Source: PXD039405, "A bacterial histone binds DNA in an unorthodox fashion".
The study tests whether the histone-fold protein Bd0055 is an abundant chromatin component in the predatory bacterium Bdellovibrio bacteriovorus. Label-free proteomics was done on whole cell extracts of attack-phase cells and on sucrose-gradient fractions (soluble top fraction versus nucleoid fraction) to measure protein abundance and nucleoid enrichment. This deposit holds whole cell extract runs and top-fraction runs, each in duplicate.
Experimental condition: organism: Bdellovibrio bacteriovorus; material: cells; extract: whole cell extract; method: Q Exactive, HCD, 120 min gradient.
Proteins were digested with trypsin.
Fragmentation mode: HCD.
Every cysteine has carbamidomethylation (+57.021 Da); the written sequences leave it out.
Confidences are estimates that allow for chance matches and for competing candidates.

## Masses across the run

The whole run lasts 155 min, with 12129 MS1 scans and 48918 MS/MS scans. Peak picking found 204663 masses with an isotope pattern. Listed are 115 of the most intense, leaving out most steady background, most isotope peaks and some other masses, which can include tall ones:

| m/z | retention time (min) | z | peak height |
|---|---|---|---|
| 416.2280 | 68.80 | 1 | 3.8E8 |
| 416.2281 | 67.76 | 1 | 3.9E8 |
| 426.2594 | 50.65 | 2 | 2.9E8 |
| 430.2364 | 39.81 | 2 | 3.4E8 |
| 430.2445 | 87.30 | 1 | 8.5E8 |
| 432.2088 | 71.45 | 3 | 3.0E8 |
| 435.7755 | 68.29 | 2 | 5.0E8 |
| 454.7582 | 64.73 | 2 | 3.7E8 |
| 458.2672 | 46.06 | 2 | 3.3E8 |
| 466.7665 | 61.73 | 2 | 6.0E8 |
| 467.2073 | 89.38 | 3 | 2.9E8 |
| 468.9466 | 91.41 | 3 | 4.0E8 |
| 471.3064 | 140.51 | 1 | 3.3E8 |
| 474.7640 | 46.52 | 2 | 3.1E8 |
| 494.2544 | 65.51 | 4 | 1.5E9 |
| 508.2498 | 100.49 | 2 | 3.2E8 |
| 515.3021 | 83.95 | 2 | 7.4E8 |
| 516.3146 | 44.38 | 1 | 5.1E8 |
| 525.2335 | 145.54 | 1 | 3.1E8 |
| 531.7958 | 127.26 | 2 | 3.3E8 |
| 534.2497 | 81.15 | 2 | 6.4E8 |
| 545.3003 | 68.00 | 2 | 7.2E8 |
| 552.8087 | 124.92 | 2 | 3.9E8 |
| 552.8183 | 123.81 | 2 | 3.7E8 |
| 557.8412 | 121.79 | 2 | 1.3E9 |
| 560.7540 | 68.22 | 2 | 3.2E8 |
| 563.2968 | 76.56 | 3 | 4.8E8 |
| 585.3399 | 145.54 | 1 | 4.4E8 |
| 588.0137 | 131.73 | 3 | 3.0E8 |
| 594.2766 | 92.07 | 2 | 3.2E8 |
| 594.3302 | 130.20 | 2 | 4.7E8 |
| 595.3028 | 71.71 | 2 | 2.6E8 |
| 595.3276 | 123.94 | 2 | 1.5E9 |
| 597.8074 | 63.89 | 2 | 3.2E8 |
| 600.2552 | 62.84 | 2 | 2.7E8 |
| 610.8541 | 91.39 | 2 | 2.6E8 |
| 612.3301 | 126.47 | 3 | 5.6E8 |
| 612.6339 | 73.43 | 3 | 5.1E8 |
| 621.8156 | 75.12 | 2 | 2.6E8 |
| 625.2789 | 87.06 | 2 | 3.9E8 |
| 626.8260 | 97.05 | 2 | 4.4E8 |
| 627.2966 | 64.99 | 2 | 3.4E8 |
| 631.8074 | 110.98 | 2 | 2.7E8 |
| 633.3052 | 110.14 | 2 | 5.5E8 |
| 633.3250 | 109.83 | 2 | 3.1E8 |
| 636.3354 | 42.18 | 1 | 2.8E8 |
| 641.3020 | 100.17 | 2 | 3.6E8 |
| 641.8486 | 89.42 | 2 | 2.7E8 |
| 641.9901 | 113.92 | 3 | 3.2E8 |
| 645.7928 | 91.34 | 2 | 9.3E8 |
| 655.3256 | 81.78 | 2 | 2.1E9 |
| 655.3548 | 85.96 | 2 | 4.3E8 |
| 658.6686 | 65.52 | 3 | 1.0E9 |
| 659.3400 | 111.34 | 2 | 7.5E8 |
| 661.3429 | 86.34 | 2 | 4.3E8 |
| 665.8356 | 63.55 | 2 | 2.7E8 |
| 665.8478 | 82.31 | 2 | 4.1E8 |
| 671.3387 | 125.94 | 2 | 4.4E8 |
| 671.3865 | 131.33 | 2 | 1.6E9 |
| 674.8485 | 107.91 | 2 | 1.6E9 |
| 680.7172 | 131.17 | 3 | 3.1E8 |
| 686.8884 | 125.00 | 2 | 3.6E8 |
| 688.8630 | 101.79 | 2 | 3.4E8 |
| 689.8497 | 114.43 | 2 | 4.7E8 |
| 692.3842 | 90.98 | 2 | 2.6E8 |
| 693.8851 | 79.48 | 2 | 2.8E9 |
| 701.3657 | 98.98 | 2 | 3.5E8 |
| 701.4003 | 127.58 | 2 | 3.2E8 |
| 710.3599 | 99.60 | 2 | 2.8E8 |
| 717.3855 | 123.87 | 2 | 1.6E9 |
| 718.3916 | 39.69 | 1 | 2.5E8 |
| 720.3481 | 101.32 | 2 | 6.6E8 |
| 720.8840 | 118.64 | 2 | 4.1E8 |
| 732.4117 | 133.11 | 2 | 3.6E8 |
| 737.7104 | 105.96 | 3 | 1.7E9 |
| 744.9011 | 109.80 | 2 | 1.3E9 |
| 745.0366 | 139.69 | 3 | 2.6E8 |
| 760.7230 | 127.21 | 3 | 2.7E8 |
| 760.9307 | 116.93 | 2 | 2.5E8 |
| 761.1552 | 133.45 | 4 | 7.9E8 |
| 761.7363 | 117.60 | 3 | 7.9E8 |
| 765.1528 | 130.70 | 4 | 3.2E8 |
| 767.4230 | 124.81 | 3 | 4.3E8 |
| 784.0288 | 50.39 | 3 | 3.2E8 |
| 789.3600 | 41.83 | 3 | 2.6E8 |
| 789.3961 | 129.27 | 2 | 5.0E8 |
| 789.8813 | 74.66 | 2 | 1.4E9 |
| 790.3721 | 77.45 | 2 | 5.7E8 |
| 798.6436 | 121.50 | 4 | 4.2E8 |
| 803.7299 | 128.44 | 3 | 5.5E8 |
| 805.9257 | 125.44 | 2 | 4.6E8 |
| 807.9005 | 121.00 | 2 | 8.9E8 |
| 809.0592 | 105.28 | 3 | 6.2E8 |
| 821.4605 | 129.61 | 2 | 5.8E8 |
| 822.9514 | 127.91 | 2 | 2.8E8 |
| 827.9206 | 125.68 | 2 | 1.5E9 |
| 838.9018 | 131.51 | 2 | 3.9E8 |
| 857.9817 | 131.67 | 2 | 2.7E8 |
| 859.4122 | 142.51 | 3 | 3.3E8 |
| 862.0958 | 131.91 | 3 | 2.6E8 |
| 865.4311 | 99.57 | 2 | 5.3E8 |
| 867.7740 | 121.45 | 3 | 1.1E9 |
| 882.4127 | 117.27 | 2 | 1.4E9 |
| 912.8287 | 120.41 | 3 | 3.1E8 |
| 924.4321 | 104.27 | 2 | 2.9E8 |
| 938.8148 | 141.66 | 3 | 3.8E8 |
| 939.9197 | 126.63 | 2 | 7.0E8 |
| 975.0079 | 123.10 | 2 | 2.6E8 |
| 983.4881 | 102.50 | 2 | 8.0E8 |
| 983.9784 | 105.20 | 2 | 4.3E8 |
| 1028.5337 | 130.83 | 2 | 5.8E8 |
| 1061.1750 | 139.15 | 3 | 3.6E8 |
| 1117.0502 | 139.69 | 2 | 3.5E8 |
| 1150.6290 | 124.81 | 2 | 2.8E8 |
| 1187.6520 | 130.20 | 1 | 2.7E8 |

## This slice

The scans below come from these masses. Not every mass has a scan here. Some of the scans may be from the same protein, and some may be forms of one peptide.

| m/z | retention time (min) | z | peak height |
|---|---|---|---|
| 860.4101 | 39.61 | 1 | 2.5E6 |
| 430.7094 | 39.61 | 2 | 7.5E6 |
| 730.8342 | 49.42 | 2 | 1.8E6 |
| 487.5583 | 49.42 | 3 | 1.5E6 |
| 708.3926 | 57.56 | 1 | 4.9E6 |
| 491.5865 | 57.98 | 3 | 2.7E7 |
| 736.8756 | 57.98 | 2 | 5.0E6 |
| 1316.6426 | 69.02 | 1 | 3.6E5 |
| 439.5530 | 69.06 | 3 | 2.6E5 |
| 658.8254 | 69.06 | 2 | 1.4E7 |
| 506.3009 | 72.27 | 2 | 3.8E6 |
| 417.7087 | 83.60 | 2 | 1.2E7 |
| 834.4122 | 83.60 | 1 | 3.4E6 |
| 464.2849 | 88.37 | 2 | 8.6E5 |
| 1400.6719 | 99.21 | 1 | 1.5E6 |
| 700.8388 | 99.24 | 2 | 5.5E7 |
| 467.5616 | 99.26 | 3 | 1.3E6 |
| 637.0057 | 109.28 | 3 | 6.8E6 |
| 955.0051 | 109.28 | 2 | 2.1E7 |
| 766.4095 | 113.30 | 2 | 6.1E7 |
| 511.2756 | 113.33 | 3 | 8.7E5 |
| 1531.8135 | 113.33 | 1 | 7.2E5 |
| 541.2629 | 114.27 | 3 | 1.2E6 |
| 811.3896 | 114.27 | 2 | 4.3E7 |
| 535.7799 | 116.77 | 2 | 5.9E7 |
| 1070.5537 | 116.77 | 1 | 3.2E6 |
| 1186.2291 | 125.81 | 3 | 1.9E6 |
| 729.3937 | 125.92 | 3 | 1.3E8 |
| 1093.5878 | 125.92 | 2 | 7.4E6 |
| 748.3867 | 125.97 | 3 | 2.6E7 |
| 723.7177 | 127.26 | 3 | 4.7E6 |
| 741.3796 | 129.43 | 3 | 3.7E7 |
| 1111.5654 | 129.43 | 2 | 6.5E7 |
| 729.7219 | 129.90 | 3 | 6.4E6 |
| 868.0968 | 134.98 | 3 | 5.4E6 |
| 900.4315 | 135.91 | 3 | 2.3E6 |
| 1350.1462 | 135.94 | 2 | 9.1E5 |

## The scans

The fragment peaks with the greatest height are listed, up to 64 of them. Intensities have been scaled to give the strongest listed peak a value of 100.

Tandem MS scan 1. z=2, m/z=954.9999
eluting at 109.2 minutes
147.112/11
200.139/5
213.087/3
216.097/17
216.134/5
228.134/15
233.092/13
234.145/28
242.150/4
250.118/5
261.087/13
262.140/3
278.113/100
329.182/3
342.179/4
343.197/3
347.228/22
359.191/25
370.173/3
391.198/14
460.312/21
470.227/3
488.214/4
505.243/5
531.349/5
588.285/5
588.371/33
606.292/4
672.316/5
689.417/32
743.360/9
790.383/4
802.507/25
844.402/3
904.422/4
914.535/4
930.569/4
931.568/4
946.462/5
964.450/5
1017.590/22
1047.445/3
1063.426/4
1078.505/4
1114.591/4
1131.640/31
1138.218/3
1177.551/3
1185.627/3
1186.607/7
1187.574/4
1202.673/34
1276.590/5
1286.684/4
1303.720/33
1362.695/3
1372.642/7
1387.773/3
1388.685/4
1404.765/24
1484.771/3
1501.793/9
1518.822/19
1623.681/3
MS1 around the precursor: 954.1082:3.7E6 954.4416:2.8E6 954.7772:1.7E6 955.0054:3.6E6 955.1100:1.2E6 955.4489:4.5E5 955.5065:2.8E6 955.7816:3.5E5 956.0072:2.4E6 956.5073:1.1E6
Candidate sequences:
* YNLNTTANSQLTGALLSK | very likely, 90%
Peak identities:
m/z 147.112: y1
m/z 200.139: NL-CO internal
m/z 216.097: NT internal
m/z 216.134: y2-H2O
m/z 228.134: NL internal
m/z 234.145: y2
m/z 242.150: QL internal
m/z 250.118: a2
m/z 261.087: b2-NH3
m/z 278.113: b2
m/z 329.182: LNT internal
m/z 342.179: NLN internal
m/z 343.197: QLT internal
m/z 347.228: y3
m/z 391.198: b3
m/z 460.312: y4
m/z 488.214: b4-NH3
m/z 505.243: b4
m/z 531.349: y5
m/z 588.371: y6
m/z 606.292: b5
m/z 689.417: y7
m/z 802.507: y8
m/z 930.569: y9
m/z 931.568: y9+i
m/z 1017.590: y10
m/z 1131.640: y11
m/z 1202.673: y12
m/z 1286.684: y13-NH3
m/z 1303.720: y13
m/z 1404.765: y14
m/z 1501.793: y15-NH3
m/z 1518.822: y15

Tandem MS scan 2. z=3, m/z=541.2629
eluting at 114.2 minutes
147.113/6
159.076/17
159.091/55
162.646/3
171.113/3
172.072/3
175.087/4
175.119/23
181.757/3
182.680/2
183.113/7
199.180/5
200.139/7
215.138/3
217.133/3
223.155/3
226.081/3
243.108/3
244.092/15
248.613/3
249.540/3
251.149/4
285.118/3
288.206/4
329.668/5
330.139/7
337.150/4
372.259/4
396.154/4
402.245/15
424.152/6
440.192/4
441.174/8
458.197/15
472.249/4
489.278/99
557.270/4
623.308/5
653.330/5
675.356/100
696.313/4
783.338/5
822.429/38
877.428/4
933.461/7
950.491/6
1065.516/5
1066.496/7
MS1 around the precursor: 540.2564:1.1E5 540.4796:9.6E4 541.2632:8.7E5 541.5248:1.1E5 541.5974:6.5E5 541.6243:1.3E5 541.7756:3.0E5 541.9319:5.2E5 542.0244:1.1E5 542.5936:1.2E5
Candidate sequences:
* SAGNQVDQFWSNIR | near certain, 99%
Peak identities:
m/z 159.076: b2
m/z 159.091: Imm-W
m/z 172.072: GN internal
m/z 175.119: y1
m/z 243.108: NQ internal
m/z 244.092: DQ internal
m/z 288.206: y2
m/z 329.668: y5-NH3²⁺
m/z 330.139: b4
m/z 402.245: y3
m/z 440.192: b5-H2O
m/z 441.174: b5-NH3
m/z 458.197: b5
m/z 472.249: y4-NH3
m/z 489.278: y4
m/z 557.270: b6
m/z 675.356: y5
m/z 783.338: b8-NH3
m/z 822.429: y6
m/z 933.461: y7-NH3
m/z 950.491: y7
m/z 1065.516: y8

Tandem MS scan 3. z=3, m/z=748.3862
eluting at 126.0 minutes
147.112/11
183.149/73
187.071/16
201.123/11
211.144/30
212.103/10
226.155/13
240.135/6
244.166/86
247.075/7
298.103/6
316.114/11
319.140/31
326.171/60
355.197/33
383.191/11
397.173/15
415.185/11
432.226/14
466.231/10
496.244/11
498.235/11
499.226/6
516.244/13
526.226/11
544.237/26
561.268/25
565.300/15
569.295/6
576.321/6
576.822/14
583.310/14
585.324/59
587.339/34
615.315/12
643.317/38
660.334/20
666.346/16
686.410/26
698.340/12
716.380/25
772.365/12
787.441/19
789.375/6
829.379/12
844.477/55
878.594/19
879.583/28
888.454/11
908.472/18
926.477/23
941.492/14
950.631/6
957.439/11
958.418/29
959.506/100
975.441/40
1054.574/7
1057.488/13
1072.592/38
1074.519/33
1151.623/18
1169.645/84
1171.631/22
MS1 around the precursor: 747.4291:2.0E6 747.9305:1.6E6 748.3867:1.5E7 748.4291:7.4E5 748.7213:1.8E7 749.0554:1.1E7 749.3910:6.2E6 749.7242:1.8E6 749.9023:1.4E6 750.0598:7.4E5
Candidate sequences:
* FGNLEVEGEVPLDGTVTLEPK | near certain, 99%
Peak identities:
m/z 147.112: y1
m/z 183.149: PL-CO internal
m/z 187.071: EG internal
m/z 201.123: TV internal
m/z 211.144: PL internal
m/z 226.155: y2-H2O
m/z 244.166: y2
m/z 298.103: EGE-H2O internal
m/z 316.114: EGE internal
m/z 319.140: b3
m/z 326.171: EVP internal
m/z 355.197: y3-H2O
m/z 383.191: GEVP internal
m/z 415.185: EVEG internal
m/z 432.226: b4
m/z 544.237: b5-NH3
m/z 561.268: b5
m/z 576.321: y11-H2O²⁺
m/z 583.310: PLDGTV internal
m/z 585.324: y11²⁺
m/z 587.339: y5
m/z 643.317: b6-NH3
m/z 660.334: b6
m/z 686.410: y6
m/z 789.375: b7
m/z 829.379: b8-NH3
m/z 844.477: y8
m/z 941.492: y9-H2O
m/z 957.439: b9-H2O
m/z 958.418: b9-NH3
m/z 959.506: y9
m/z 975.441: b9
m/z 1054.574: y10-H2O
m/z 1057.488: b10-NH3
m/z 1072.592: y10
m/z 1074.519: b10
m/z 1151.623: y11-H2O
m/z 1169.645: y11

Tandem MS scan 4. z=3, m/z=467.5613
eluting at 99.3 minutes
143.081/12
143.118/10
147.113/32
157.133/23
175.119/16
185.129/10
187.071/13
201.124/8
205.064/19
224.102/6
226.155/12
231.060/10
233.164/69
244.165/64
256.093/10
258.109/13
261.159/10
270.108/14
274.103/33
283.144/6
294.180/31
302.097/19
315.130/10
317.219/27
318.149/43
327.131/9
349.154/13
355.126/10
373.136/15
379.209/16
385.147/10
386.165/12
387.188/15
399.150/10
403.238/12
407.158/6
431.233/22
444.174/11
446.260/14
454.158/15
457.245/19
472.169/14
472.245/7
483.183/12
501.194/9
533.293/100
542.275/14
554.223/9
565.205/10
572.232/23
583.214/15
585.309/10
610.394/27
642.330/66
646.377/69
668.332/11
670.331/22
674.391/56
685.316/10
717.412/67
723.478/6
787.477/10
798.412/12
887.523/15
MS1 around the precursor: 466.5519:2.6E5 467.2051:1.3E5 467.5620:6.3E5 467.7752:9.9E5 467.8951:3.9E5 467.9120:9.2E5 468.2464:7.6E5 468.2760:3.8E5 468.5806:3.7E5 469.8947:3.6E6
Candidate sequences:
* ESASDLGVGGAYFK | very likely, 90%
Peak identities:
m/z 147.113: y1
m/z 270.108: b3-H2O
m/z 294.180: y2
m/z 457.245: y3
m/z 472.169: b5-H2O
m/z 585.309: y5
m/z 642.330: y6
m/z 798.412: y8
Probable co-eluting peptide: AADDAAGLAISEGLK (3+), giving b2 143.081, b3 258.109, y3 317.219, b4 373.136, b5 444.174, y4 446.260, y5 533.293, b7 572.232, y6 646.377, b8 685.316, y7 717.412, y9 887.523

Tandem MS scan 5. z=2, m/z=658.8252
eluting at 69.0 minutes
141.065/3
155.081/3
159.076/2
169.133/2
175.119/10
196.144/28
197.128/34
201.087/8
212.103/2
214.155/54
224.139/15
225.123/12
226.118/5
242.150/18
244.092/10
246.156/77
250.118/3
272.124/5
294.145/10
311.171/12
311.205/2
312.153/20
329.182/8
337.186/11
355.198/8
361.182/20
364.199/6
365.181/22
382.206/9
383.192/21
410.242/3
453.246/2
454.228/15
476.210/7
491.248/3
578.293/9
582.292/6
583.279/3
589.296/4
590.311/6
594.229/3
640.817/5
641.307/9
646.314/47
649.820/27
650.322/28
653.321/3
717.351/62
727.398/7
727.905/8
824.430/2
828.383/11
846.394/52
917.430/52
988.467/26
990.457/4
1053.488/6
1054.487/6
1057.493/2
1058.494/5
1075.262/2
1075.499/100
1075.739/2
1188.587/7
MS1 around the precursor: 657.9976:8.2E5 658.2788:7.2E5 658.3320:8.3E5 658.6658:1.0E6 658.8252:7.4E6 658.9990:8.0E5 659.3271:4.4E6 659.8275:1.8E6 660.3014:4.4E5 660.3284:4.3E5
Candidate sequences:
* QLSAAEAGLDDAR | near certain, 99%
Peak identities:
m/z 141.065: SA-H2O internal
m/z 159.076: SA internal
m/z 175.119: y1
m/z 201.087: AE internal
m/z 214.155: a2
m/z 224.139: b2-H2O
m/z 225.123: b2-NH3
m/z 242.150: b2
m/z 246.156: y2
m/z 272.124: AAE internal
m/z 311.171: b3-H2O
m/z 312.153: b3-NH3
m/z 329.182: b3
m/z 361.182: y3
m/z 382.206: b4-H2O
m/z 383.192: b4-NH3
m/z 453.246: b5-H2O
m/z 454.228: b5-NH3
m/z 476.210: y4
m/z 582.292: b6-H2O
m/z 589.296: y5
m/z 646.314: y6
m/z 649.820: parent-H2O²⁺
m/z 650.322: parent-H2O²⁺+i
m/z 653.321: b7-H2O
m/z 717.351: y7
m/z 828.383: y8-H2O
m/z 846.394: y8
m/z 917.430: y9
m/z 988.467: y10
m/z 1053.488: b11-H2O
m/z 1054.487: b11-H2O+i
m/z 1057.493: y11-H2O
m/z 1075.499: y11
m/z 1188.587: y12

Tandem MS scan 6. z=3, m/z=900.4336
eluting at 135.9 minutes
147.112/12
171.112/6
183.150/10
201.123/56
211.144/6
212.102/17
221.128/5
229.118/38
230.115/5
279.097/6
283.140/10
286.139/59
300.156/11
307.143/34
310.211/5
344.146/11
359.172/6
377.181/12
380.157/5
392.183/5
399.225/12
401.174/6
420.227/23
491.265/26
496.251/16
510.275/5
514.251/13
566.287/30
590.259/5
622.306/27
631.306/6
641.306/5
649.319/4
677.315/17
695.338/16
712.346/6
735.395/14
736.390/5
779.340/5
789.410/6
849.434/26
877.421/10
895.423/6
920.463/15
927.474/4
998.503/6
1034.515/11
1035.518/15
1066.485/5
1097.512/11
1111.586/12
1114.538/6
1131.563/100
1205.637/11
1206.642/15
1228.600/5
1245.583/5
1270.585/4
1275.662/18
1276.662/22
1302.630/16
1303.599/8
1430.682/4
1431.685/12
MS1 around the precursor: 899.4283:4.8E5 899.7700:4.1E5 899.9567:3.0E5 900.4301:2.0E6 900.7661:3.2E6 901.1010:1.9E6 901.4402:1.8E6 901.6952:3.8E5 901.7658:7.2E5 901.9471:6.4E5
Candidate sequences:
* DLGLDYLSGYATGAGNPNANLMALCK | near certain, 99%
Peak identities:
m/z 147.112: y1
m/z 171.112: LG internal
m/z 201.123: a2
m/z 212.102: NP internal
m/z 229.118: b2
m/z 230.115: ATG internal
m/z 279.097: DY internal
m/z 283.140: PNA internal
m/z 286.139: b3
m/z 307.143: y2
m/z 359.172: NLM internal
m/z 392.183: LDY internal
m/z 399.225: b4
m/z 420.227: y3
m/z 491.265: y4
m/z 514.251: b5
m/z 566.287: y10²⁺
m/z 622.306: y5
m/z 641.306: PNANLM internal
m/z 649.319: a6
m/z 677.315: b6
m/z 735.395: y6
m/z 849.434: y7
m/z 877.421: b8
m/z 920.463: y8
m/z 1034.515: y9
m/z 1097.512: b10
m/z 1114.538: y10-NH3
m/z 1131.563: y10
m/z 1228.600: y11-NH3
m/z 1302.630: y12
m/z 1430.682: y14

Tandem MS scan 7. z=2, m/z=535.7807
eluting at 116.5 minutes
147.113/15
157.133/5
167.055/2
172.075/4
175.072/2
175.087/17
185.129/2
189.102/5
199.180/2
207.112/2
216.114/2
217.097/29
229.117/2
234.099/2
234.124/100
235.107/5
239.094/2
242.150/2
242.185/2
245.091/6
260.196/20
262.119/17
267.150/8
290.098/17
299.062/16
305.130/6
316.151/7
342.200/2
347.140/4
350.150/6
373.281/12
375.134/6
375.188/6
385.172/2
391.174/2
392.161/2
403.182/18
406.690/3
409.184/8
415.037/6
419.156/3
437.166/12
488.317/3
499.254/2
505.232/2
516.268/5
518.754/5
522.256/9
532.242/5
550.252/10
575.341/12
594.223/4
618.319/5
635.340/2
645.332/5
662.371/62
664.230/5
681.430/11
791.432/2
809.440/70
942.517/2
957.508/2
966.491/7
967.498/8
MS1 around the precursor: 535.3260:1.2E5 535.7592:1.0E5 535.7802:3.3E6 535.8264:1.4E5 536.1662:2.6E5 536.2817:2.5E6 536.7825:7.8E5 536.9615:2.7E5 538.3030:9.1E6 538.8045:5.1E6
Candidate sequences:
* NFFSSDLLK | near certain, 99%
Peak identities:
m/z 147.113: y1
m/z 175.072: SS internal
m/z 207.112: FS-CO internal
m/z 217.097: FS-H2O internal
m/z 229.117: DL internal
m/z 234.124: a2
m/z 235.107: FS internal
m/z 242.185: y2-H2O
m/z 245.091: b2-NH3
m/z 260.196: y2
m/z 262.119: b2
m/z 290.098: SSD internal
m/z 316.151: SDL internal
m/z 342.200: DLL internal
m/z 373.281: y3
m/z 391.174: b3-H2O
m/z 392.161: b3-NH3
m/z 403.182: SSDL internal
m/z 409.184: b3
m/z 437.166: FSSD internal
m/z 575.341: y5
m/z 662.371: y6
m/z 791.432: y7-H2O
m/z 809.440: y7

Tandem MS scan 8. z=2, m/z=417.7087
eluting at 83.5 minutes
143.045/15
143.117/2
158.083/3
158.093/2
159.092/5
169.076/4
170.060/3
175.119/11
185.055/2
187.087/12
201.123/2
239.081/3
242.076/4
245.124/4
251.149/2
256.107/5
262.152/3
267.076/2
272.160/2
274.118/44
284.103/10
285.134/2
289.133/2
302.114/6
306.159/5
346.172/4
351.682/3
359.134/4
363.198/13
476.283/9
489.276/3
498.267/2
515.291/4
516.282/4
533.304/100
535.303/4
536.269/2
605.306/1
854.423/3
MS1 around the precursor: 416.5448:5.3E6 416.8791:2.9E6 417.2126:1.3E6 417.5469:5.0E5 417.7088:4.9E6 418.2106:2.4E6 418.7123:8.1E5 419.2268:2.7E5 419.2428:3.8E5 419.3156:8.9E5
Candidate sequences:
* DWGLTSR | near certain, 99%
Peak identities:
m/z 158.093: y1-NH3
m/z 159.092: Imm-W
m/z 175.119: y1
m/z 245.124: y2-NH3
m/z 262.152: y2
m/z 272.160: GLT internal
m/z 274.118: a2
m/z 284.103: b2-H2O
m/z 302.114: b2
m/z 346.172: y3-NH3
m/z 351.682: y6-NH3²⁺
m/z 359.134: b3
m/z 363.198: y3
m/z 476.283: y4
m/z 515.291: y5-H2O
m/z 516.282: y5-NH3
m/z 533.304: y5

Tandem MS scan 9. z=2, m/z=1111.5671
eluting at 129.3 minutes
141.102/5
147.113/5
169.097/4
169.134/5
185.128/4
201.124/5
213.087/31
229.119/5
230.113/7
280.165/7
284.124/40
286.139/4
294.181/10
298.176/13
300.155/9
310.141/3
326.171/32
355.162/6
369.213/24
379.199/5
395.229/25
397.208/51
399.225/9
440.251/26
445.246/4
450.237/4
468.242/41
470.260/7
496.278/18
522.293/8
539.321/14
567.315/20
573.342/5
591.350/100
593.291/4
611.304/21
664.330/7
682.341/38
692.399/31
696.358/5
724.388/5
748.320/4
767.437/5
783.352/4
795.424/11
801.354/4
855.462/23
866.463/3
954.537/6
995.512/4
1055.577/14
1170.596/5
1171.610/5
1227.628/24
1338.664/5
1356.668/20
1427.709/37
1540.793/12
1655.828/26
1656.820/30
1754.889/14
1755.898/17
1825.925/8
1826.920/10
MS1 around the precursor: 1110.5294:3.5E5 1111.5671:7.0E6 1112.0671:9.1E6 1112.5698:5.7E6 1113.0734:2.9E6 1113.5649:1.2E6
Candidate sequences:
* APDLAVDIAEGDTVYTPVTFK | near certain, 99%
Peak identities:
m/z 141.102: a2
m/z 147.113: y1
m/z 169.097: b2
m/z 185.128: LA internal
m/z 201.124: TV internal
m/z 213.087: PD internal
m/z 229.119: DL internal
m/z 280.165: TPV-H2O internal
m/z 284.124: b3
m/z 286.139: AVD internal
m/z 294.181: y2
m/z 298.176: TPV internal
m/z 300.155: DLA internal
m/z 326.171: PDL internal
m/z 369.213: a4
m/z 379.199: b4-H2O
m/z 395.229: y3
m/z 397.208: b4
m/z 399.225: DLAV internal
m/z 440.251: a5
m/z 445.246: PVTF internal
m/z 450.237: b5-H2O
m/z 468.242: b5
m/z 496.278: PDLAV internal
m/z 539.321: a6
m/z 567.315: b6
m/z 573.342: y5-H2O
m/z 591.350: y5
m/z 611.304: PDLAVD internal
m/z 664.330: b7-H2O
m/z 682.341: b7
m/z 692.399: y6
m/z 795.424: b8
m/z 855.462: y7
m/z 866.463: b9
m/z 954.537: y8
m/z 995.512: b10
m/z 1055.577: y9
m/z 1170.596: y10
m/z 1227.628: y11
m/z 1338.664: y12-H2O
m/z 1356.668: y12
m/z 1427.709: y13
m/z 1540.793: y14
m/z 1655.828: y15
m/z 1656.820: y15+i
m/z 1754.889: y16
m/z 1755.898: y16+i
m/z 1825.925: y17
m/z 1826.920: y17+i

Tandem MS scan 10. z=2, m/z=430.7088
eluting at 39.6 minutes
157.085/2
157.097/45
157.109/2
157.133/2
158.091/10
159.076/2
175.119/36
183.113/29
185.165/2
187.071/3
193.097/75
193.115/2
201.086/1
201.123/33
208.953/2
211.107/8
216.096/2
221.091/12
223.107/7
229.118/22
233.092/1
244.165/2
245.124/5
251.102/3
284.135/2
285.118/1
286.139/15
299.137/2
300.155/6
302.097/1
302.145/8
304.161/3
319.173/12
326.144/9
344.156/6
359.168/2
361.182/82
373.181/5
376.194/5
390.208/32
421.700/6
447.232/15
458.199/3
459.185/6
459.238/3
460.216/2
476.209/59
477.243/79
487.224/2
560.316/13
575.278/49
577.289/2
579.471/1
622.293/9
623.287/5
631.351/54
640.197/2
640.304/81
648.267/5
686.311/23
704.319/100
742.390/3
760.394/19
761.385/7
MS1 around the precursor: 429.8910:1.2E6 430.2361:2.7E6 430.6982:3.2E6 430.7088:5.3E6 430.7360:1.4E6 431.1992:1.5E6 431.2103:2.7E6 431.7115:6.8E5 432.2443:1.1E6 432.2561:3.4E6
Candidate sequences:
* GVEVDGER | near certain, 99%
Peak identities:
m/z 157.097: b2
m/z 157.109: y1-H2O
m/z 158.091: y1-NH3
m/z 159.076: GE-CO internal
m/z 175.119: y1
m/z 187.071: GE internal
m/z 286.139: b3
m/z 302.097: DGE internal
m/z 304.161: y2
m/z 344.156: y3-NH3
m/z 361.182: y3
m/z 421.700: parent-H2O²⁺
m/z 458.199: y4-H2O
m/z 459.185: y4-NH3
m/z 476.209: y4
m/z 575.278: y5
m/z 704.319: y6
Probable co-eluting peptide: VEALANSR (2+), giving b2 229.118, b3 300.155, y3 376.194, y4 447.232, y5 560.316, y6 631.351, y7 760.394

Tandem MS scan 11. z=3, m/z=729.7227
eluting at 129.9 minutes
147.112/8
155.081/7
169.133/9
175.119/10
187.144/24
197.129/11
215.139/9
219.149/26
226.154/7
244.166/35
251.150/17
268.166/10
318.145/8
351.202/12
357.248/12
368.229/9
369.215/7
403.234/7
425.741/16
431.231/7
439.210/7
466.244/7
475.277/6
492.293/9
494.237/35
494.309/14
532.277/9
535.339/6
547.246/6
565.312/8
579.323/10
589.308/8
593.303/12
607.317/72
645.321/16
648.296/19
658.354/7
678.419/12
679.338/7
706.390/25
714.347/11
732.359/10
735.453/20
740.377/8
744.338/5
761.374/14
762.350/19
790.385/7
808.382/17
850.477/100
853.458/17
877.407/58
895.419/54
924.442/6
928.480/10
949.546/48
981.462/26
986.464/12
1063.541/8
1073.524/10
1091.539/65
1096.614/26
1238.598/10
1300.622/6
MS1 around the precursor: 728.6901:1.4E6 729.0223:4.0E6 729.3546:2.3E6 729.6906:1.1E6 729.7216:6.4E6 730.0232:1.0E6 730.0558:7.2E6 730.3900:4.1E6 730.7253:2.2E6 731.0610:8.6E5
Candidate sequences:
* YPGLTFESPVFVN[Deamidated]GAIHLPK | near certain, 98%
Peak identities:
m/z 147.112: y1
m/z 155.081: PG internal
m/z 169.133: PV-CO internal
m/z 187.144: LT-CO internal
m/z 197.129: PV internal
m/z 215.139: LT internal
m/z 226.154: y2-H2O
m/z 244.166: y2
m/z 251.150: IH internal
m/z 268.166: PGL internal
m/z 318.145: b3
m/z 357.248: y3
m/z 368.229: y7²⁺
m/z 369.215: PGLT internal
m/z 403.234: a4
m/z 425.741: y8²⁺
m/z 431.231: b4
m/z 475.277: y9²⁺
m/z 494.309: y4
m/z 532.277: b5
m/z 645.321: PGLTFE internal
m/z 678.419: y6
m/z 679.338: b6
m/z 735.453: y7
m/z 790.385: b7-H2O
m/z 808.382: b7
m/z 850.477: y8
m/z 877.407: b8-H2O
m/z 895.419: b8
m/z 949.546: y9
m/z 1063.541: a10
m/z 1073.524: b10-H2O
m/z 1091.539: b10
m/z 1096.614: y10
m/z 1238.598: b11

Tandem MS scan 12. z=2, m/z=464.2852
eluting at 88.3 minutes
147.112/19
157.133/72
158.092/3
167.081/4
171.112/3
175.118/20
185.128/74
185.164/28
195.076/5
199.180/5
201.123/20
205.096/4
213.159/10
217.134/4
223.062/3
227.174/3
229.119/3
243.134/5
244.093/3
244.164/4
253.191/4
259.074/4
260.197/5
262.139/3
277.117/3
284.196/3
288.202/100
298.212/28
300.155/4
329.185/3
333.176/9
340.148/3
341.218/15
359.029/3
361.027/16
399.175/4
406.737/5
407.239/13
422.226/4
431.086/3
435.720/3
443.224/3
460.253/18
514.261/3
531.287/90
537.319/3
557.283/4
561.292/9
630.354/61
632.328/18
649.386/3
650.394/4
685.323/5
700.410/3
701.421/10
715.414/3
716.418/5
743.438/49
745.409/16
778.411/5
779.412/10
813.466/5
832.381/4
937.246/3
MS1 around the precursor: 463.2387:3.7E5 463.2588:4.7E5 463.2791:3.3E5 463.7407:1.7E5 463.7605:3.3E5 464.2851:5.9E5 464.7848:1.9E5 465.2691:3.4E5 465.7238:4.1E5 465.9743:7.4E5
Candidate sequences:
* ALLVAGDLR | near certain, 99%
Peak identities:
m/z 157.133: a2
m/z 158.092: y1-NH3
m/z 171.112: VA internal
m/z 175.118: y1
m/z 185.128: b2
m/z 185.164: LV-CO internal
m/z 199.180: LL-CO internal
m/z 201.123: DL-CO internal
m/z 213.159: LV internal
m/z 227.174: LL internal
m/z 229.119: DL internal
m/z 244.093: AGD internal
m/z 284.196: LVA internal
m/z 288.202: y2
m/z 298.212: b3
m/z 341.218: LVAG internal
m/z 443.224: y4-NH3
m/z 460.253: y4
m/z 514.261: y5-NH3
m/z 531.287: y5
m/z 630.354: y6
m/z 743.438: y7

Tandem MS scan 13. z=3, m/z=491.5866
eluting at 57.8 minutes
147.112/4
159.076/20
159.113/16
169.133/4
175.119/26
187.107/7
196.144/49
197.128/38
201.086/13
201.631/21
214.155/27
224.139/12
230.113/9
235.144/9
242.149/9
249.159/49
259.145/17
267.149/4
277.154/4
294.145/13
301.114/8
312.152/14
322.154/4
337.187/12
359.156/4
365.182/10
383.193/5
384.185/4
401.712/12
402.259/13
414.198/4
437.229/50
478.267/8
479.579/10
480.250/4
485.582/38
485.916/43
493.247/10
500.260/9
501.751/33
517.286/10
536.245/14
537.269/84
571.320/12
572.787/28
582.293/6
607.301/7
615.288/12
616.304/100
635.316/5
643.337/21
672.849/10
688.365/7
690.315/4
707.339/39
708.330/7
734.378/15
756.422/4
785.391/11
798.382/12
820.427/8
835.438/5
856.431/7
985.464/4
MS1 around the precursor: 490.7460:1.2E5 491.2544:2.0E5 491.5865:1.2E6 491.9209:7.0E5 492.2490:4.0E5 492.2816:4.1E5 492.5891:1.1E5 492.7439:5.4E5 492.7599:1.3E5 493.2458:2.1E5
Against scan 5, the neutral mass is about 156.10 Da heavier. Shared peaks include that scan's b2 and y1. Shifted by that mass: that scan's y2 to 402.259 (y3 here), y3 to 517.286 (y4 here).
Candidate sequences:
* QLSAAEAGLDDARR | near certain, 99%
Peak identities:
m/z 159.076: SA internal
m/z 175.119: y1
m/z 201.086: AE internal
m/z 201.631: y3²⁺
m/z 214.155: a2
m/z 224.139: b2-H2O
m/z 230.113: SAA internal
m/z 242.149: b2
m/z 259.145: y4²⁺
m/z 312.152: b3-NH3
m/z 359.156: SAAE internal
m/z 383.193: b4-NH3
m/z 401.712: y7²⁺
m/z 402.259: y3
m/z 437.229: y8²⁺
m/z 485.582: parent-H2O³⁺
m/z 485.916: parent-NH3³⁺
m/z 500.260: y4-NH3
m/z 501.751: y9²⁺
m/z 517.286: y4
m/z 537.269: y10²⁺
m/z 572.787: y11²⁺
m/z 582.293: b6-H2O
m/z 607.301: y12-H2O²⁺
m/z 615.288: y5-NH3
m/z 616.304: y12²⁺
m/z 672.849: y13²⁺
m/z 785.391: y7-NH3
m/z 856.431: y8-NH3
m/z 985.464: y9-NH3

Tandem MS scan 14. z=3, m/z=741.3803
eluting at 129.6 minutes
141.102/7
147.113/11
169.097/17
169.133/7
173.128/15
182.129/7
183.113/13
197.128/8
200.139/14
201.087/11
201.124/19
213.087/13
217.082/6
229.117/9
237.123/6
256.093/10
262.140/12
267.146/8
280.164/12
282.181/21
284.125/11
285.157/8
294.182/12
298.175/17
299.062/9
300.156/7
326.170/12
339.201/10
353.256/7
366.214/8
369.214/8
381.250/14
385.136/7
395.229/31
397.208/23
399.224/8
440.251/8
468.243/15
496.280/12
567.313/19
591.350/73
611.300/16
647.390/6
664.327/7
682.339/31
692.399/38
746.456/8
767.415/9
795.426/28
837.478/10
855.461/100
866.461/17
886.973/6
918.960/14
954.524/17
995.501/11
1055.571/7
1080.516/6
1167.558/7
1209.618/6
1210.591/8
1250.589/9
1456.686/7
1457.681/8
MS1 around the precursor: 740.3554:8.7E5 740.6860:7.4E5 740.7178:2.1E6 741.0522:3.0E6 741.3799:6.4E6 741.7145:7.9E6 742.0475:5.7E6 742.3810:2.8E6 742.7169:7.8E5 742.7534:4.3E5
The same neutral mass as scan 9, at another charge and at about the same time. Recurring here: that scan's y1, y2, y3, y5, y6, y7, y8 and y9.
Candidate sequences:
* APDLAVDIAEGDTVYTPVTFK | near certain, 99%
Peak identities:
m/z 141.102: a2
m/z 147.113: y1
m/z 169.097: b2
m/z 169.133: PV-CO internal
m/z 173.128: TV-CO internal
m/z 183.113: TV-H2O internal
m/z 197.128: PV internal
m/z 201.087: AE internal
m/z 201.124: TV internal
m/z 213.087: PD internal
m/z 217.082: DT internal
m/z 229.117: DL internal
m/z 280.164: TPV-H2O internal
m/z 284.125: b3
m/z 294.182: y2
m/z 298.175: TPV internal
m/z 300.156: DLA internal
m/z 326.170: PDL internal
m/z 369.214: a4
m/z 395.229: y3
m/z 397.208: b4
m/z 399.224: DLAV internal
m/z 440.251: a5
m/z 468.243: b5
m/z 496.280: PDLAV internal
m/z 567.313: b6
m/z 591.350: y5
m/z 611.300: PDLAVD internal
m/z 664.327: b7-H2O
m/z 682.339: b7
m/z 692.399: y6
m/z 795.426: b8
m/z 855.461: y7
m/z 866.461: b9
m/z 954.524: y8
m/z 995.501: b10
m/z 1055.571: y9
m/z 1167.558: b12
m/z 1209.618: y11-H2O
m/z 1210.591: y11-NH3
m/z 1250.589: b13-H2O

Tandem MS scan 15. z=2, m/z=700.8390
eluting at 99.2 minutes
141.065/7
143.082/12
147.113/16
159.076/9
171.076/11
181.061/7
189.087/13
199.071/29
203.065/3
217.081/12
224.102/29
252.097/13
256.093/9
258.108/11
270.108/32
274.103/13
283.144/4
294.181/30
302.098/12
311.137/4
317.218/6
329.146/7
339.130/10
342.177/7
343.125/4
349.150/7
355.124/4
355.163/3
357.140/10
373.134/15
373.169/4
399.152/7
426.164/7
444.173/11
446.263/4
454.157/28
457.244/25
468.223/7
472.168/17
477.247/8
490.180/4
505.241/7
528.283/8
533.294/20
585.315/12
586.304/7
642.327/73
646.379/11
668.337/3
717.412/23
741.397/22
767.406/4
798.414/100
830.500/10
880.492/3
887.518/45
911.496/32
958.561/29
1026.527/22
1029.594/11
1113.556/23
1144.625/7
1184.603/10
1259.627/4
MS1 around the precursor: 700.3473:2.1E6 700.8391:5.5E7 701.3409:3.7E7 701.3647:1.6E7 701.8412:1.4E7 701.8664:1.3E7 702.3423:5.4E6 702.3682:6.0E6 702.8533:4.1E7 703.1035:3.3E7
The same neutral mass as scan 4, in a different charge state and at about the same time. Shared peaks include scan 4's y1, y2, y3, y6 and y8.
Candidate sequences:
* ESASDLGVGGAYFK | near certain, 99%
Peak identities:
m/z 141.065: SA-H2O internal
m/z 147.113: y1
m/z 159.076: SA internal
m/z 189.087: a2
m/z 199.071: b2-H2O
m/z 203.065: SD internal
m/z 217.081: b2
m/z 256.093: ASD-H2O internal
m/z 270.108: b3-H2O
m/z 274.103: ASD internal
m/z 283.144: YF-CO internal
m/z 294.181: y2
m/z 311.137: YF internal
m/z 349.150: GGAY internal
m/z 357.140: b4-H2O
m/z 373.169: SDLG internal
m/z 457.244: y3
m/z 472.168: b5-H2O
m/z 490.180: b5
m/z 528.283: y4
m/z 642.327: y6
m/z 741.397: y7
m/z 798.414: y8
m/z 911.496: y9
m/z 1026.527: y10
m/z 1113.556: y11
m/z 1184.603: y12
Probable co-eluting peptide: AADDAAGLAISEGLK (2+), giving b2 143.082, b3 258.108, y3 317.218, b4 373.134, b5 444.173, y4 446.263, y5 533.294, y6 646.379, y7 717.412, y8 830.500, y9 887.518, y10 958.561, y11 1029.594, y12 1144.625

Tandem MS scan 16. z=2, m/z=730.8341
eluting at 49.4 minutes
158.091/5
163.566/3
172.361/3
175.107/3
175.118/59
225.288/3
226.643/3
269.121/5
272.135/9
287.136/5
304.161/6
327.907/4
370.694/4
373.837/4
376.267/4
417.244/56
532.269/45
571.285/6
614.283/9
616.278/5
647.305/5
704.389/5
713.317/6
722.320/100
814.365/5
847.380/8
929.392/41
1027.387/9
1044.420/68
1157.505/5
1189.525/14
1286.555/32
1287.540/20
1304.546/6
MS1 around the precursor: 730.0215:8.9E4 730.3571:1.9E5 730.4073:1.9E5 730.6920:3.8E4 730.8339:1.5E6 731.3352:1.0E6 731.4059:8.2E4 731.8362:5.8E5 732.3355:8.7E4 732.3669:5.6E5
Candidate sequences:
* RDVNEAEDDLER | near certain, 99%
Peak identities:
m/z 158.091: y1-NH3
m/z 175.118: y1
m/z 272.135: b2
m/z 287.136: y2-NH3
m/z 304.161: y2
m/z 417.244: y3
m/z 532.269: y4
m/z 614.283: b5
m/z 647.305: y5
m/z 722.320: parent-NH3²⁺
m/z 814.365: b7
m/z 847.380: y7
m/z 929.392: b8
m/z 1027.387: b9-NH3
m/z 1044.420: b9
m/z 1157.505: b10
m/z 1189.525: y10
m/z 1286.555: b11
m/z 1287.540: y11-NH3
m/z 1304.546: y11

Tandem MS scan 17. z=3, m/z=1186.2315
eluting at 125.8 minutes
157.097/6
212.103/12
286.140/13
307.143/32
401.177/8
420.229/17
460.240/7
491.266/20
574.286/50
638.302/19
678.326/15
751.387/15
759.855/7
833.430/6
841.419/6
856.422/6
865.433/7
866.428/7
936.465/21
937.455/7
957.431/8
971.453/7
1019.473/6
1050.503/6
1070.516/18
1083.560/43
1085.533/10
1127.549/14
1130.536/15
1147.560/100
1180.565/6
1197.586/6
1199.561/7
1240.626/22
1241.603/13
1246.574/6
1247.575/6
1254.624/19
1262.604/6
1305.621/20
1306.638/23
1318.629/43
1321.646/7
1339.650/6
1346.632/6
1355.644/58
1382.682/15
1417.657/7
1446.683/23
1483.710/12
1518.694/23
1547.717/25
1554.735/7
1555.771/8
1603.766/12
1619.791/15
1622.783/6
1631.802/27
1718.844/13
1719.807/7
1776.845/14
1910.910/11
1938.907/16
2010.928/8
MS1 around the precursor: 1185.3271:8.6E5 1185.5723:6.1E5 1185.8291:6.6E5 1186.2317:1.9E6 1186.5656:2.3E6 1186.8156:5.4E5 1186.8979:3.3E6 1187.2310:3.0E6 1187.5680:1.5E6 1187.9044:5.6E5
Compared with scan 6, the neutral mass is about 857.39 Da heavier. Recurring here: scan 6's y2, y3 and y4.
Candidate sequences:
* GVEVDGERDLGLDYLSGYATGAGNPNANLM[Oxidation]ALCK | near certain, 99%
Peak identities:
m/z 157.097: b2
m/z 212.103: NP internal
m/z 286.140: b3
m/z 307.143: y2
m/z 401.177: ERD internal
m/z 420.229: y3
m/z 491.266: y4
m/z 574.286: y10²⁺
m/z 638.302: y5
m/z 678.326: b13²⁺
m/z 751.387: y6
m/z 759.855: b14²⁺
m/z 865.433: y7
m/z 936.465: y8
m/z 957.431: b9
m/z 1050.503: y9
m/z 1070.516: b10
m/z 1083.560: y10-CH4SO
m/z 1127.549: b11
m/z 1130.536: y10-NH3
m/z 1147.560: y10
m/z 1180.565: parent-NH3³⁺
m/z 1240.626: b12
m/z 1254.624: y12-CH4SO
m/z 1318.629: y12
m/z 1346.632: b27²⁺
m/z 1355.644: b13
m/z 1382.682: y14-CH4SO
m/z 1446.683: y14
m/z 1518.694: b14
m/z 1547.717: y15
m/z 1631.802: b15
m/z 1718.844: b16
m/z 1910.910: a18
m/z 1938.907: b18

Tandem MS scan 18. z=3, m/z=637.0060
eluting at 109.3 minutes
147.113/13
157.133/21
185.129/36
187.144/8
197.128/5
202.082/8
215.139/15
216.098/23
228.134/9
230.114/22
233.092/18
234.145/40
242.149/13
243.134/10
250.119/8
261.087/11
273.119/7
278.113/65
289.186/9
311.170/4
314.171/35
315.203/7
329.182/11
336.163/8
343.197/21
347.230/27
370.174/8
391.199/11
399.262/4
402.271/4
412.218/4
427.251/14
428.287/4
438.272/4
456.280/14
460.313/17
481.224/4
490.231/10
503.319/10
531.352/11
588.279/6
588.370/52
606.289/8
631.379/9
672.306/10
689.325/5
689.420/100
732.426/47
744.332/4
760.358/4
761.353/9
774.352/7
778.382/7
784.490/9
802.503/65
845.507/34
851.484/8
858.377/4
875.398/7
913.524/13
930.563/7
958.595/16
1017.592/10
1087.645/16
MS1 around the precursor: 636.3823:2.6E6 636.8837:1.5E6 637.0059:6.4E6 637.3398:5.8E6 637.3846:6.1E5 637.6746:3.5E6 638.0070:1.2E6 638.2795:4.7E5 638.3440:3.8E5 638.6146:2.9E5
The same neutral mass as scan 1, in a different charge state and at about the same time. The peaks in common include scan 1's y3, y4, y5, y6, y7, y8, y9 and y10.
Candidate sequences:
* YNLNTTANSQLTGALLSK | near certain, 99%
Peak identities:
m/z 147.113: y1
m/z 157.133: AL-CO internal
m/z 185.129: AL internal
m/z 187.144: LT-CO internal
m/z 197.128: LT-H2O internal
m/z 202.082: NS internal
m/z 215.139: LT internal
m/z 216.098: NT internal
m/z 228.134: NL internal
m/z 230.114: TGA internal
m/z 234.145: y2
m/z 242.149: QL internal
m/z 250.119: a2
m/z 261.087: b2-NH3
m/z 273.119: ANS internal
m/z 278.113: b2
m/z 311.170: LNT-H2O internal
m/z 329.182: LNT internal
m/z 343.197: QLT internal
m/z 347.230: y3
m/z 391.199: b3
m/z 460.313: y4
m/z 531.352: y5
m/z 588.279: b5-H2O
m/z 588.370: y6
m/z 606.289: b5
m/z 689.325: b6-H2O
m/z 689.420: y7
m/z 760.358: b7-H2O
m/z 761.353: b7-NH3
m/z 778.382: b7
m/z 784.490: y8-H2O
m/z 802.503: y8
m/z 875.398: b8-NH3
m/z 930.563: y9
m/z 1017.592: y10

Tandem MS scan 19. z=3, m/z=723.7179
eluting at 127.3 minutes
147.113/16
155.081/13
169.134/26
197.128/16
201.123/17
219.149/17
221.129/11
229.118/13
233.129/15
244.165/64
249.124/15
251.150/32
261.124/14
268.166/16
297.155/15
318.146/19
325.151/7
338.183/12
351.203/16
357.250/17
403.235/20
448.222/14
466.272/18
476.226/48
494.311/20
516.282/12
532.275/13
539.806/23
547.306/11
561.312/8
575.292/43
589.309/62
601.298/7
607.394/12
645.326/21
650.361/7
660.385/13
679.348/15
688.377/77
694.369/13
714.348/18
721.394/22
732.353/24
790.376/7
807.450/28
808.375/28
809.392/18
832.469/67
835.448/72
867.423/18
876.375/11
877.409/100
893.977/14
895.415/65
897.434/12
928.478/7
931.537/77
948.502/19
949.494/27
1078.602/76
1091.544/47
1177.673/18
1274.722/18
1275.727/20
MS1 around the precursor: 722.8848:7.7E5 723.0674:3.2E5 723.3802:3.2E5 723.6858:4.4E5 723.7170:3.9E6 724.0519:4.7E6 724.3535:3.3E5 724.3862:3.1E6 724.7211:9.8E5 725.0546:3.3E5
Compared with scan 11, this peptide measures about 18.01 Da lighter. The peaks in common include that scan's b5, b6, b8, b10, y1, y2, y3 and y4. Shifted by that mass, divided by the ion's charge: that scan's y8 to 832.469, y9 to 931.537, y9²⁺ to 466.272, y10 to 1078.602.
Candidate sequences:
* YPGLTFESPVFVN[Ammonia-loss]GAIHLPK | likely, 70%
Peak identities:
m/z 147.113: y1
m/z 155.081: PG internal
m/z 169.134: PV-CO internal
m/z 197.128: PV internal
m/z 221.129: TF-CO internal
m/z 233.129: a2
m/z 244.165: y2
m/z 249.124: TF internal
m/z 251.150: IH internal
m/z 261.124: b2
m/z 268.166: PGL internal
m/z 318.146: b3
m/z 325.151: VN[Ammonia-loss]GA internal
m/z 357.250: y3
m/z 466.272: y9²⁺
m/z 494.311: y4
m/z 516.282: PGLTF internal
m/z 532.275: b5
m/z 539.806: y10²⁺
m/z 607.394: y5
m/z 645.326: PGLTFE internal
m/z 679.348: b6
m/z 790.376: b7-H2O
m/z 832.469: y8
m/z 867.423: a8
m/z 877.409: b8-H2O
m/z 895.415: b8
m/z 931.537: y9
m/z 1078.602: y10
m/z 1091.544: b10
m/z 1177.673: y11
m/z 1274.722: y12
m/z 1275.727: y12+i

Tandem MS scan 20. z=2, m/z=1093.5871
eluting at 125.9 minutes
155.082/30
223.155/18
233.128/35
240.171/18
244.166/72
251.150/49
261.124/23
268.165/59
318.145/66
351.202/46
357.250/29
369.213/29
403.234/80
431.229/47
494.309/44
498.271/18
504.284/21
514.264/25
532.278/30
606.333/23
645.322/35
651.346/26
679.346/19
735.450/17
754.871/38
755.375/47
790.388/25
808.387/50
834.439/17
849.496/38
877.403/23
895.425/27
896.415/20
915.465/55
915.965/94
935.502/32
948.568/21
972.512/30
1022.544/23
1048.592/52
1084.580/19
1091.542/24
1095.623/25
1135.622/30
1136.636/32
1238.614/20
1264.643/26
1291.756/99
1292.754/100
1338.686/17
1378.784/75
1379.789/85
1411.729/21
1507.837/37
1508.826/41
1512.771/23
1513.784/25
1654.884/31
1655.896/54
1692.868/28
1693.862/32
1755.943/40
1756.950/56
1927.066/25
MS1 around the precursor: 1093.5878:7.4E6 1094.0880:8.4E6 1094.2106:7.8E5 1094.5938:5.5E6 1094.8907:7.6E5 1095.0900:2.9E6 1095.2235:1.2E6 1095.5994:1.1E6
Relative to scan 11, this peptide measures about 0.99 Da lighter. The peaks in common include that scan's b7, b8, b10, b11, y2, y3, y4 and y7. Shifted by that mass: scan 11's y8 to 849.496, y9 to 948.568, y10 to 1095.623.
Candidate sequences:
* YPGLTFESPVFVNGAIHLPK | very likely, 95%
Peak identities:
m/z 155.082: PG internal
m/z 223.155: IH-CO internal
m/z 233.128: a2
m/z 244.166: y2
m/z 251.150: IH internal
m/z 261.124: b2
m/z 268.165: PGL internal
m/z 318.145: b3
m/z 357.250: y3
m/z 369.213: PGLT internal
m/z 403.234: a4
m/z 431.229: b4
m/z 494.309: y4
m/z 504.284: a5
m/z 514.264: b5-H2O
m/z 532.278: b5
m/z 645.322: PGLTFE internal
m/z 651.346: a6
m/z 679.346: b6
m/z 735.450: y7
m/z 808.387: b7
m/z 849.496: y8
m/z 877.403: b8-H2O
m/z 895.425: b8
m/z 915.465: b17²⁺
m/z 915.965: b17²⁺+i
m/z 948.568: y9
m/z 1084.580: parent-H2O²⁺
m/z 1091.542: b10
m/z 1095.623: y10
m/z 1238.614: b11
m/z 1291.756: y12
m/z 1292.754: y12+i
m/z 1378.784: y13
m/z 1379.789: y13+i
m/z 1507.837: y14
m/z 1654.884: y15
m/z 1655.896: y15+i
m/z 1692.868: b16
m/z 1693.862: b16+i
m/z 1755.943: y16
m/z 1756.950: y16+i

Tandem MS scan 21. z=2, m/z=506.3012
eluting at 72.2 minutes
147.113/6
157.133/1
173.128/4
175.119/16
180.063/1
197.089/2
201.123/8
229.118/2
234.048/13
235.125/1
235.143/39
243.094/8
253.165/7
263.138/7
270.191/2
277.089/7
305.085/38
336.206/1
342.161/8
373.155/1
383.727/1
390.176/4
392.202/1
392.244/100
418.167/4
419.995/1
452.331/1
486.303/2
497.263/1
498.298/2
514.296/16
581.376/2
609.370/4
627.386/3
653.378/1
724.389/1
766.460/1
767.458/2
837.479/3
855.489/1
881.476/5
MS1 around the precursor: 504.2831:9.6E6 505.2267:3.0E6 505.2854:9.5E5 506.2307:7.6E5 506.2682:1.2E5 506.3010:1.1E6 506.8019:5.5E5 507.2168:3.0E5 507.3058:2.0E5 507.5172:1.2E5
Candidate sequences: unassigned

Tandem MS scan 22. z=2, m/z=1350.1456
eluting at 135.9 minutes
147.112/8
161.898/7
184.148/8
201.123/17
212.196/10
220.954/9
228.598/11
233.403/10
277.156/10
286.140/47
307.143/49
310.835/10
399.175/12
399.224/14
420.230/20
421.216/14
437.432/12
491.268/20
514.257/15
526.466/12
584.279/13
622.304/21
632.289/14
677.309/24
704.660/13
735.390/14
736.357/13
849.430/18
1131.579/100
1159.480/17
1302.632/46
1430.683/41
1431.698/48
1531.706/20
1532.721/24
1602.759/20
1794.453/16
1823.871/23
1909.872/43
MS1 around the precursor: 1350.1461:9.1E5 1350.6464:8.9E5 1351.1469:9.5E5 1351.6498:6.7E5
Same neutral mass as scan 6, at another charge and at about the same time. Shared peaks include that scan's y3, y4, y5, y6, y7, y10, y12 and y14.
Candidate sequences:
* DLGLDYLSGYATGAGNPNANLMALCK | near certain, 99%
Peak identities:
m/z 147.112: y1
m/z 201.123: a2
m/z 277.156: YL internal
m/z 286.140: b3
m/z 307.143: y2
m/z 399.224: b4
m/z 420.230: y3
m/z 491.268: y4
m/z 514.257: b5
m/z 622.304: y5
m/z 677.309: b6
m/z 735.390: y6
m/z 849.430: y7
m/z 1131.579: y10
m/z 1302.632: y12
m/z 1430.683: y14
m/z 1431.698: y14+i
m/z 1531.706: y15
m/z 1532.721: y15+i
m/z 1602.759: y16
m/z 1909.872: y19

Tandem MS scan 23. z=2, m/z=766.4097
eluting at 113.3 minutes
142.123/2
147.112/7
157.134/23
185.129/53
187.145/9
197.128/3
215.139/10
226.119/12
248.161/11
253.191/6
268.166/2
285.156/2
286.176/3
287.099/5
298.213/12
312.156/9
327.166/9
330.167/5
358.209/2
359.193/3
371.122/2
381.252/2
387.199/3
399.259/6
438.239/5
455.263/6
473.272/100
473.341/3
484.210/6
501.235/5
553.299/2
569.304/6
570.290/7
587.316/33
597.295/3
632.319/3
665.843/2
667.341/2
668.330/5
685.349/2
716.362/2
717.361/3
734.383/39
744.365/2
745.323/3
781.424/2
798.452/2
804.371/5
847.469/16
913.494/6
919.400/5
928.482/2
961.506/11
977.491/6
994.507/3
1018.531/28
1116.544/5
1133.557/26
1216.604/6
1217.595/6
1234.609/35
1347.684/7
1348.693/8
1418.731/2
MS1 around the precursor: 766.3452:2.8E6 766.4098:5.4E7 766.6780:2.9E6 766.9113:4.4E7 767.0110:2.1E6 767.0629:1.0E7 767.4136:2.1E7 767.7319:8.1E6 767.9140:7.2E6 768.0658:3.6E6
Candidate sequences:
* LALTDGNLFNPQTK | near certain, 99%
Peak identities:
m/z 147.112: y1
m/z 157.134: a2
m/z 185.129: b2
m/z 187.145: LT-CO internal
m/z 197.128: LT-H2O internal
m/z 215.139: LT internal
m/z 226.119: PQ internal
m/z 248.161: y2
m/z 268.166: ALT-H2O internal
m/z 285.156: GNL internal
m/z 286.176: ALT internal
m/z 287.099: DGN internal
m/z 298.213: b3
m/z 312.156: LTD-H2O internal
m/z 327.166: PQT internal
m/z 330.167: LTD internal
m/z 358.209: y3-H2O
m/z 359.193: y3-NH3
m/z 381.252: b4-H2O
m/z 399.259: b4
m/z 455.263: y4-H2O
m/z 473.272: y4
m/z 553.299: b6-H2O
m/z 569.304: y5-H2O
m/z 570.290: y5-NH3
m/z 587.316: y5
m/z 665.843: y12-NH3²⁺
m/z 667.341: b7-H2O
m/z 668.330: b7-NH3
m/z 685.349: b7
m/z 717.361: y6-NH3
m/z 734.383: y6
m/z 847.469: y7
m/z 928.482: b9-NH3
m/z 961.506: y8
m/z 1018.531: y9
m/z 1133.557: y10
m/z 1216.604: y11-H2O
m/z 1234.609: y11
m/z 1347.684: y12
m/z 1348.693: y12+i
m/z 1418.731: y13

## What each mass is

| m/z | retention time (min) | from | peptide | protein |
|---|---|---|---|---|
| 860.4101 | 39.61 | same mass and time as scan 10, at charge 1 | GVEVDGER | Uncharacterized protein (Q6MJP4) |
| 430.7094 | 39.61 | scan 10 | GVEVDGER | Uncharacterized protein (Q6MJP4) |
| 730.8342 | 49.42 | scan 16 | RDVNEAEDDLER | Uncharacterized protein (Q6MJP4) |
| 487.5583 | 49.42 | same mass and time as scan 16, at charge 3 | RDVNEAEDDLER | Uncharacterized protein (Q6MJP4) |
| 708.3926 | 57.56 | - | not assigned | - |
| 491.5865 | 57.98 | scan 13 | QLSAAEAGLDDARR | Uncharacterized protein (Q6MJP4) |
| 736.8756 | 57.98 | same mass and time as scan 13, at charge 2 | QLSAAEAGLDDARR | Uncharacterized protein (Q6MJP4) |
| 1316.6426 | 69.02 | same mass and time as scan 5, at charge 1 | QLSAAEAGLDDAR | Uncharacterized protein (Q6MJP4) |
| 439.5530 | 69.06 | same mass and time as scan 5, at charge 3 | QLSAAEAGLDDAR | Uncharacterized protein (Q6MJP4) |
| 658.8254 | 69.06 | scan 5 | QLSAAEAGLDDAR | Uncharacterized protein (Q6MJP4) |
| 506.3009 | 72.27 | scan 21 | not assigned | - |
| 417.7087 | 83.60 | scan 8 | DWGLTSR | Uncharacterized protein (Q6MJP4) |
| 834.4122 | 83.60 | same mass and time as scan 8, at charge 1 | DWGLTSR | Uncharacterized protein (Q6MJP4) |
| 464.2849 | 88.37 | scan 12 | ALLVAGDLR | Uncharacterized protein (Q6MJP4) |
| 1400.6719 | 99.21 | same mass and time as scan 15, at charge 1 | ESASDLGVGGAYFK | Uncharacterized protein (Q6MJP4) |
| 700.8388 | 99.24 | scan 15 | ESASDLGVGGAYFK | Uncharacterized protein (Q6MJP4) |
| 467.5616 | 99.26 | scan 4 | ESASDLGVGGAYFK | Uncharacterized protein (Q6MJP4) |
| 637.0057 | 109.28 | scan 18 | YNLNTTANSQLTGALLSK | Uncharacterized protein (Q6MJP4) |
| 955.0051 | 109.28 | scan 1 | YNLNTTANSQLTGALLSK | Uncharacterized protein (Q6MJP4) |
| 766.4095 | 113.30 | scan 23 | LALTDGNLFNPQTK | Uncharacterized protein (Q6MJP4) |
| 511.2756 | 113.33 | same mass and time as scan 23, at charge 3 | LALTDGNLFNPQTK | Uncharacterized protein (Q6MJP4) |
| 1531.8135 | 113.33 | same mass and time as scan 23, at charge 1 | LALTDGNLFNPQTK | Uncharacterized protein (Q6MJP4) |
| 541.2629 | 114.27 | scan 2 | SAGNQVDQFWSNIR | Uncharacterized protein (Q6MJP4) |
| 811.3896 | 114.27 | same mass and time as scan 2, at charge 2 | SAGNQVDQFWSNIR | Uncharacterized protein (Q6MJP4) |
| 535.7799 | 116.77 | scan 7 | NFFSSDLLK | Uncharacterized protein (Q6MJP4) |
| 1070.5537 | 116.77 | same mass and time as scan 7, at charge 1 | NFFSSDLLK | Uncharacterized protein (Q6MJP4) |
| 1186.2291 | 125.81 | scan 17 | GVEVDGERDLGLDYLSGYATGAGNPNANLM[Oxidation]ALCK | Uncharacterized protein (Q6MJP4) |
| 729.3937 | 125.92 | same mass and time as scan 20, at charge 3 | YPGLTFESPVFVNGAIHLPK | Uncharacterized protein (Q6MJP4) |
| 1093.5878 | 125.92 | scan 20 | YPGLTFESPVFVNGAIHLPK | Uncharacterized protein (Q6MJP4) |
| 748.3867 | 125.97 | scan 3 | FGNLEVEGEVPLDGTVTLEPK | Uncharacterized protein (Q6MJP4) |
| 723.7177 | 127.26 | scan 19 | YPGLTFESPVFVN[Ammonia-loss]GAIHLPK (uncertain) | Uncharacterized protein (Q6MJP4), if the peptide is right |
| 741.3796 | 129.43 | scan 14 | APDLAVDIAEGDTVYTPVTFK | Uncharacterized protein (Q6MJP4) |
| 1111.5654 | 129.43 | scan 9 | APDLAVDIAEGDTVYTPVTFK | Uncharacterized protein (Q6MJP4) |
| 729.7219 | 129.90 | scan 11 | YPGLTFESPVFVN[Deamidated]GAIHLPK | Uncharacterized protein (Q6MJP4) |
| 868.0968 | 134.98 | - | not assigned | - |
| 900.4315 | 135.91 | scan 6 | DLGLDYLSGYATGAGNPNANLMALCK | Uncharacterized protein (Q6MJP4) |
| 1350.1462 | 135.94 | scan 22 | DLGLDYLSGYATGAGNPNANLMALCK | Uncharacterized protein (Q6MJP4) |

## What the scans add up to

- Scans 1, 2, 3, 4, 5, 6, 7, 8, 9, 10, 11, 12, 13, 14, 15, 16, 17, 18, 20, 22 and 23: 16 peptides of Uncharacterized protein (Bd2726, Q6MJP4). These scans cover residues 223-231, 235-248, 259-299, 320-333, 341-374, 381-398, 407-420, 429-444, 455-475, 488-501 and 515-526 of its 924 residues. Scan 19 may belong here too.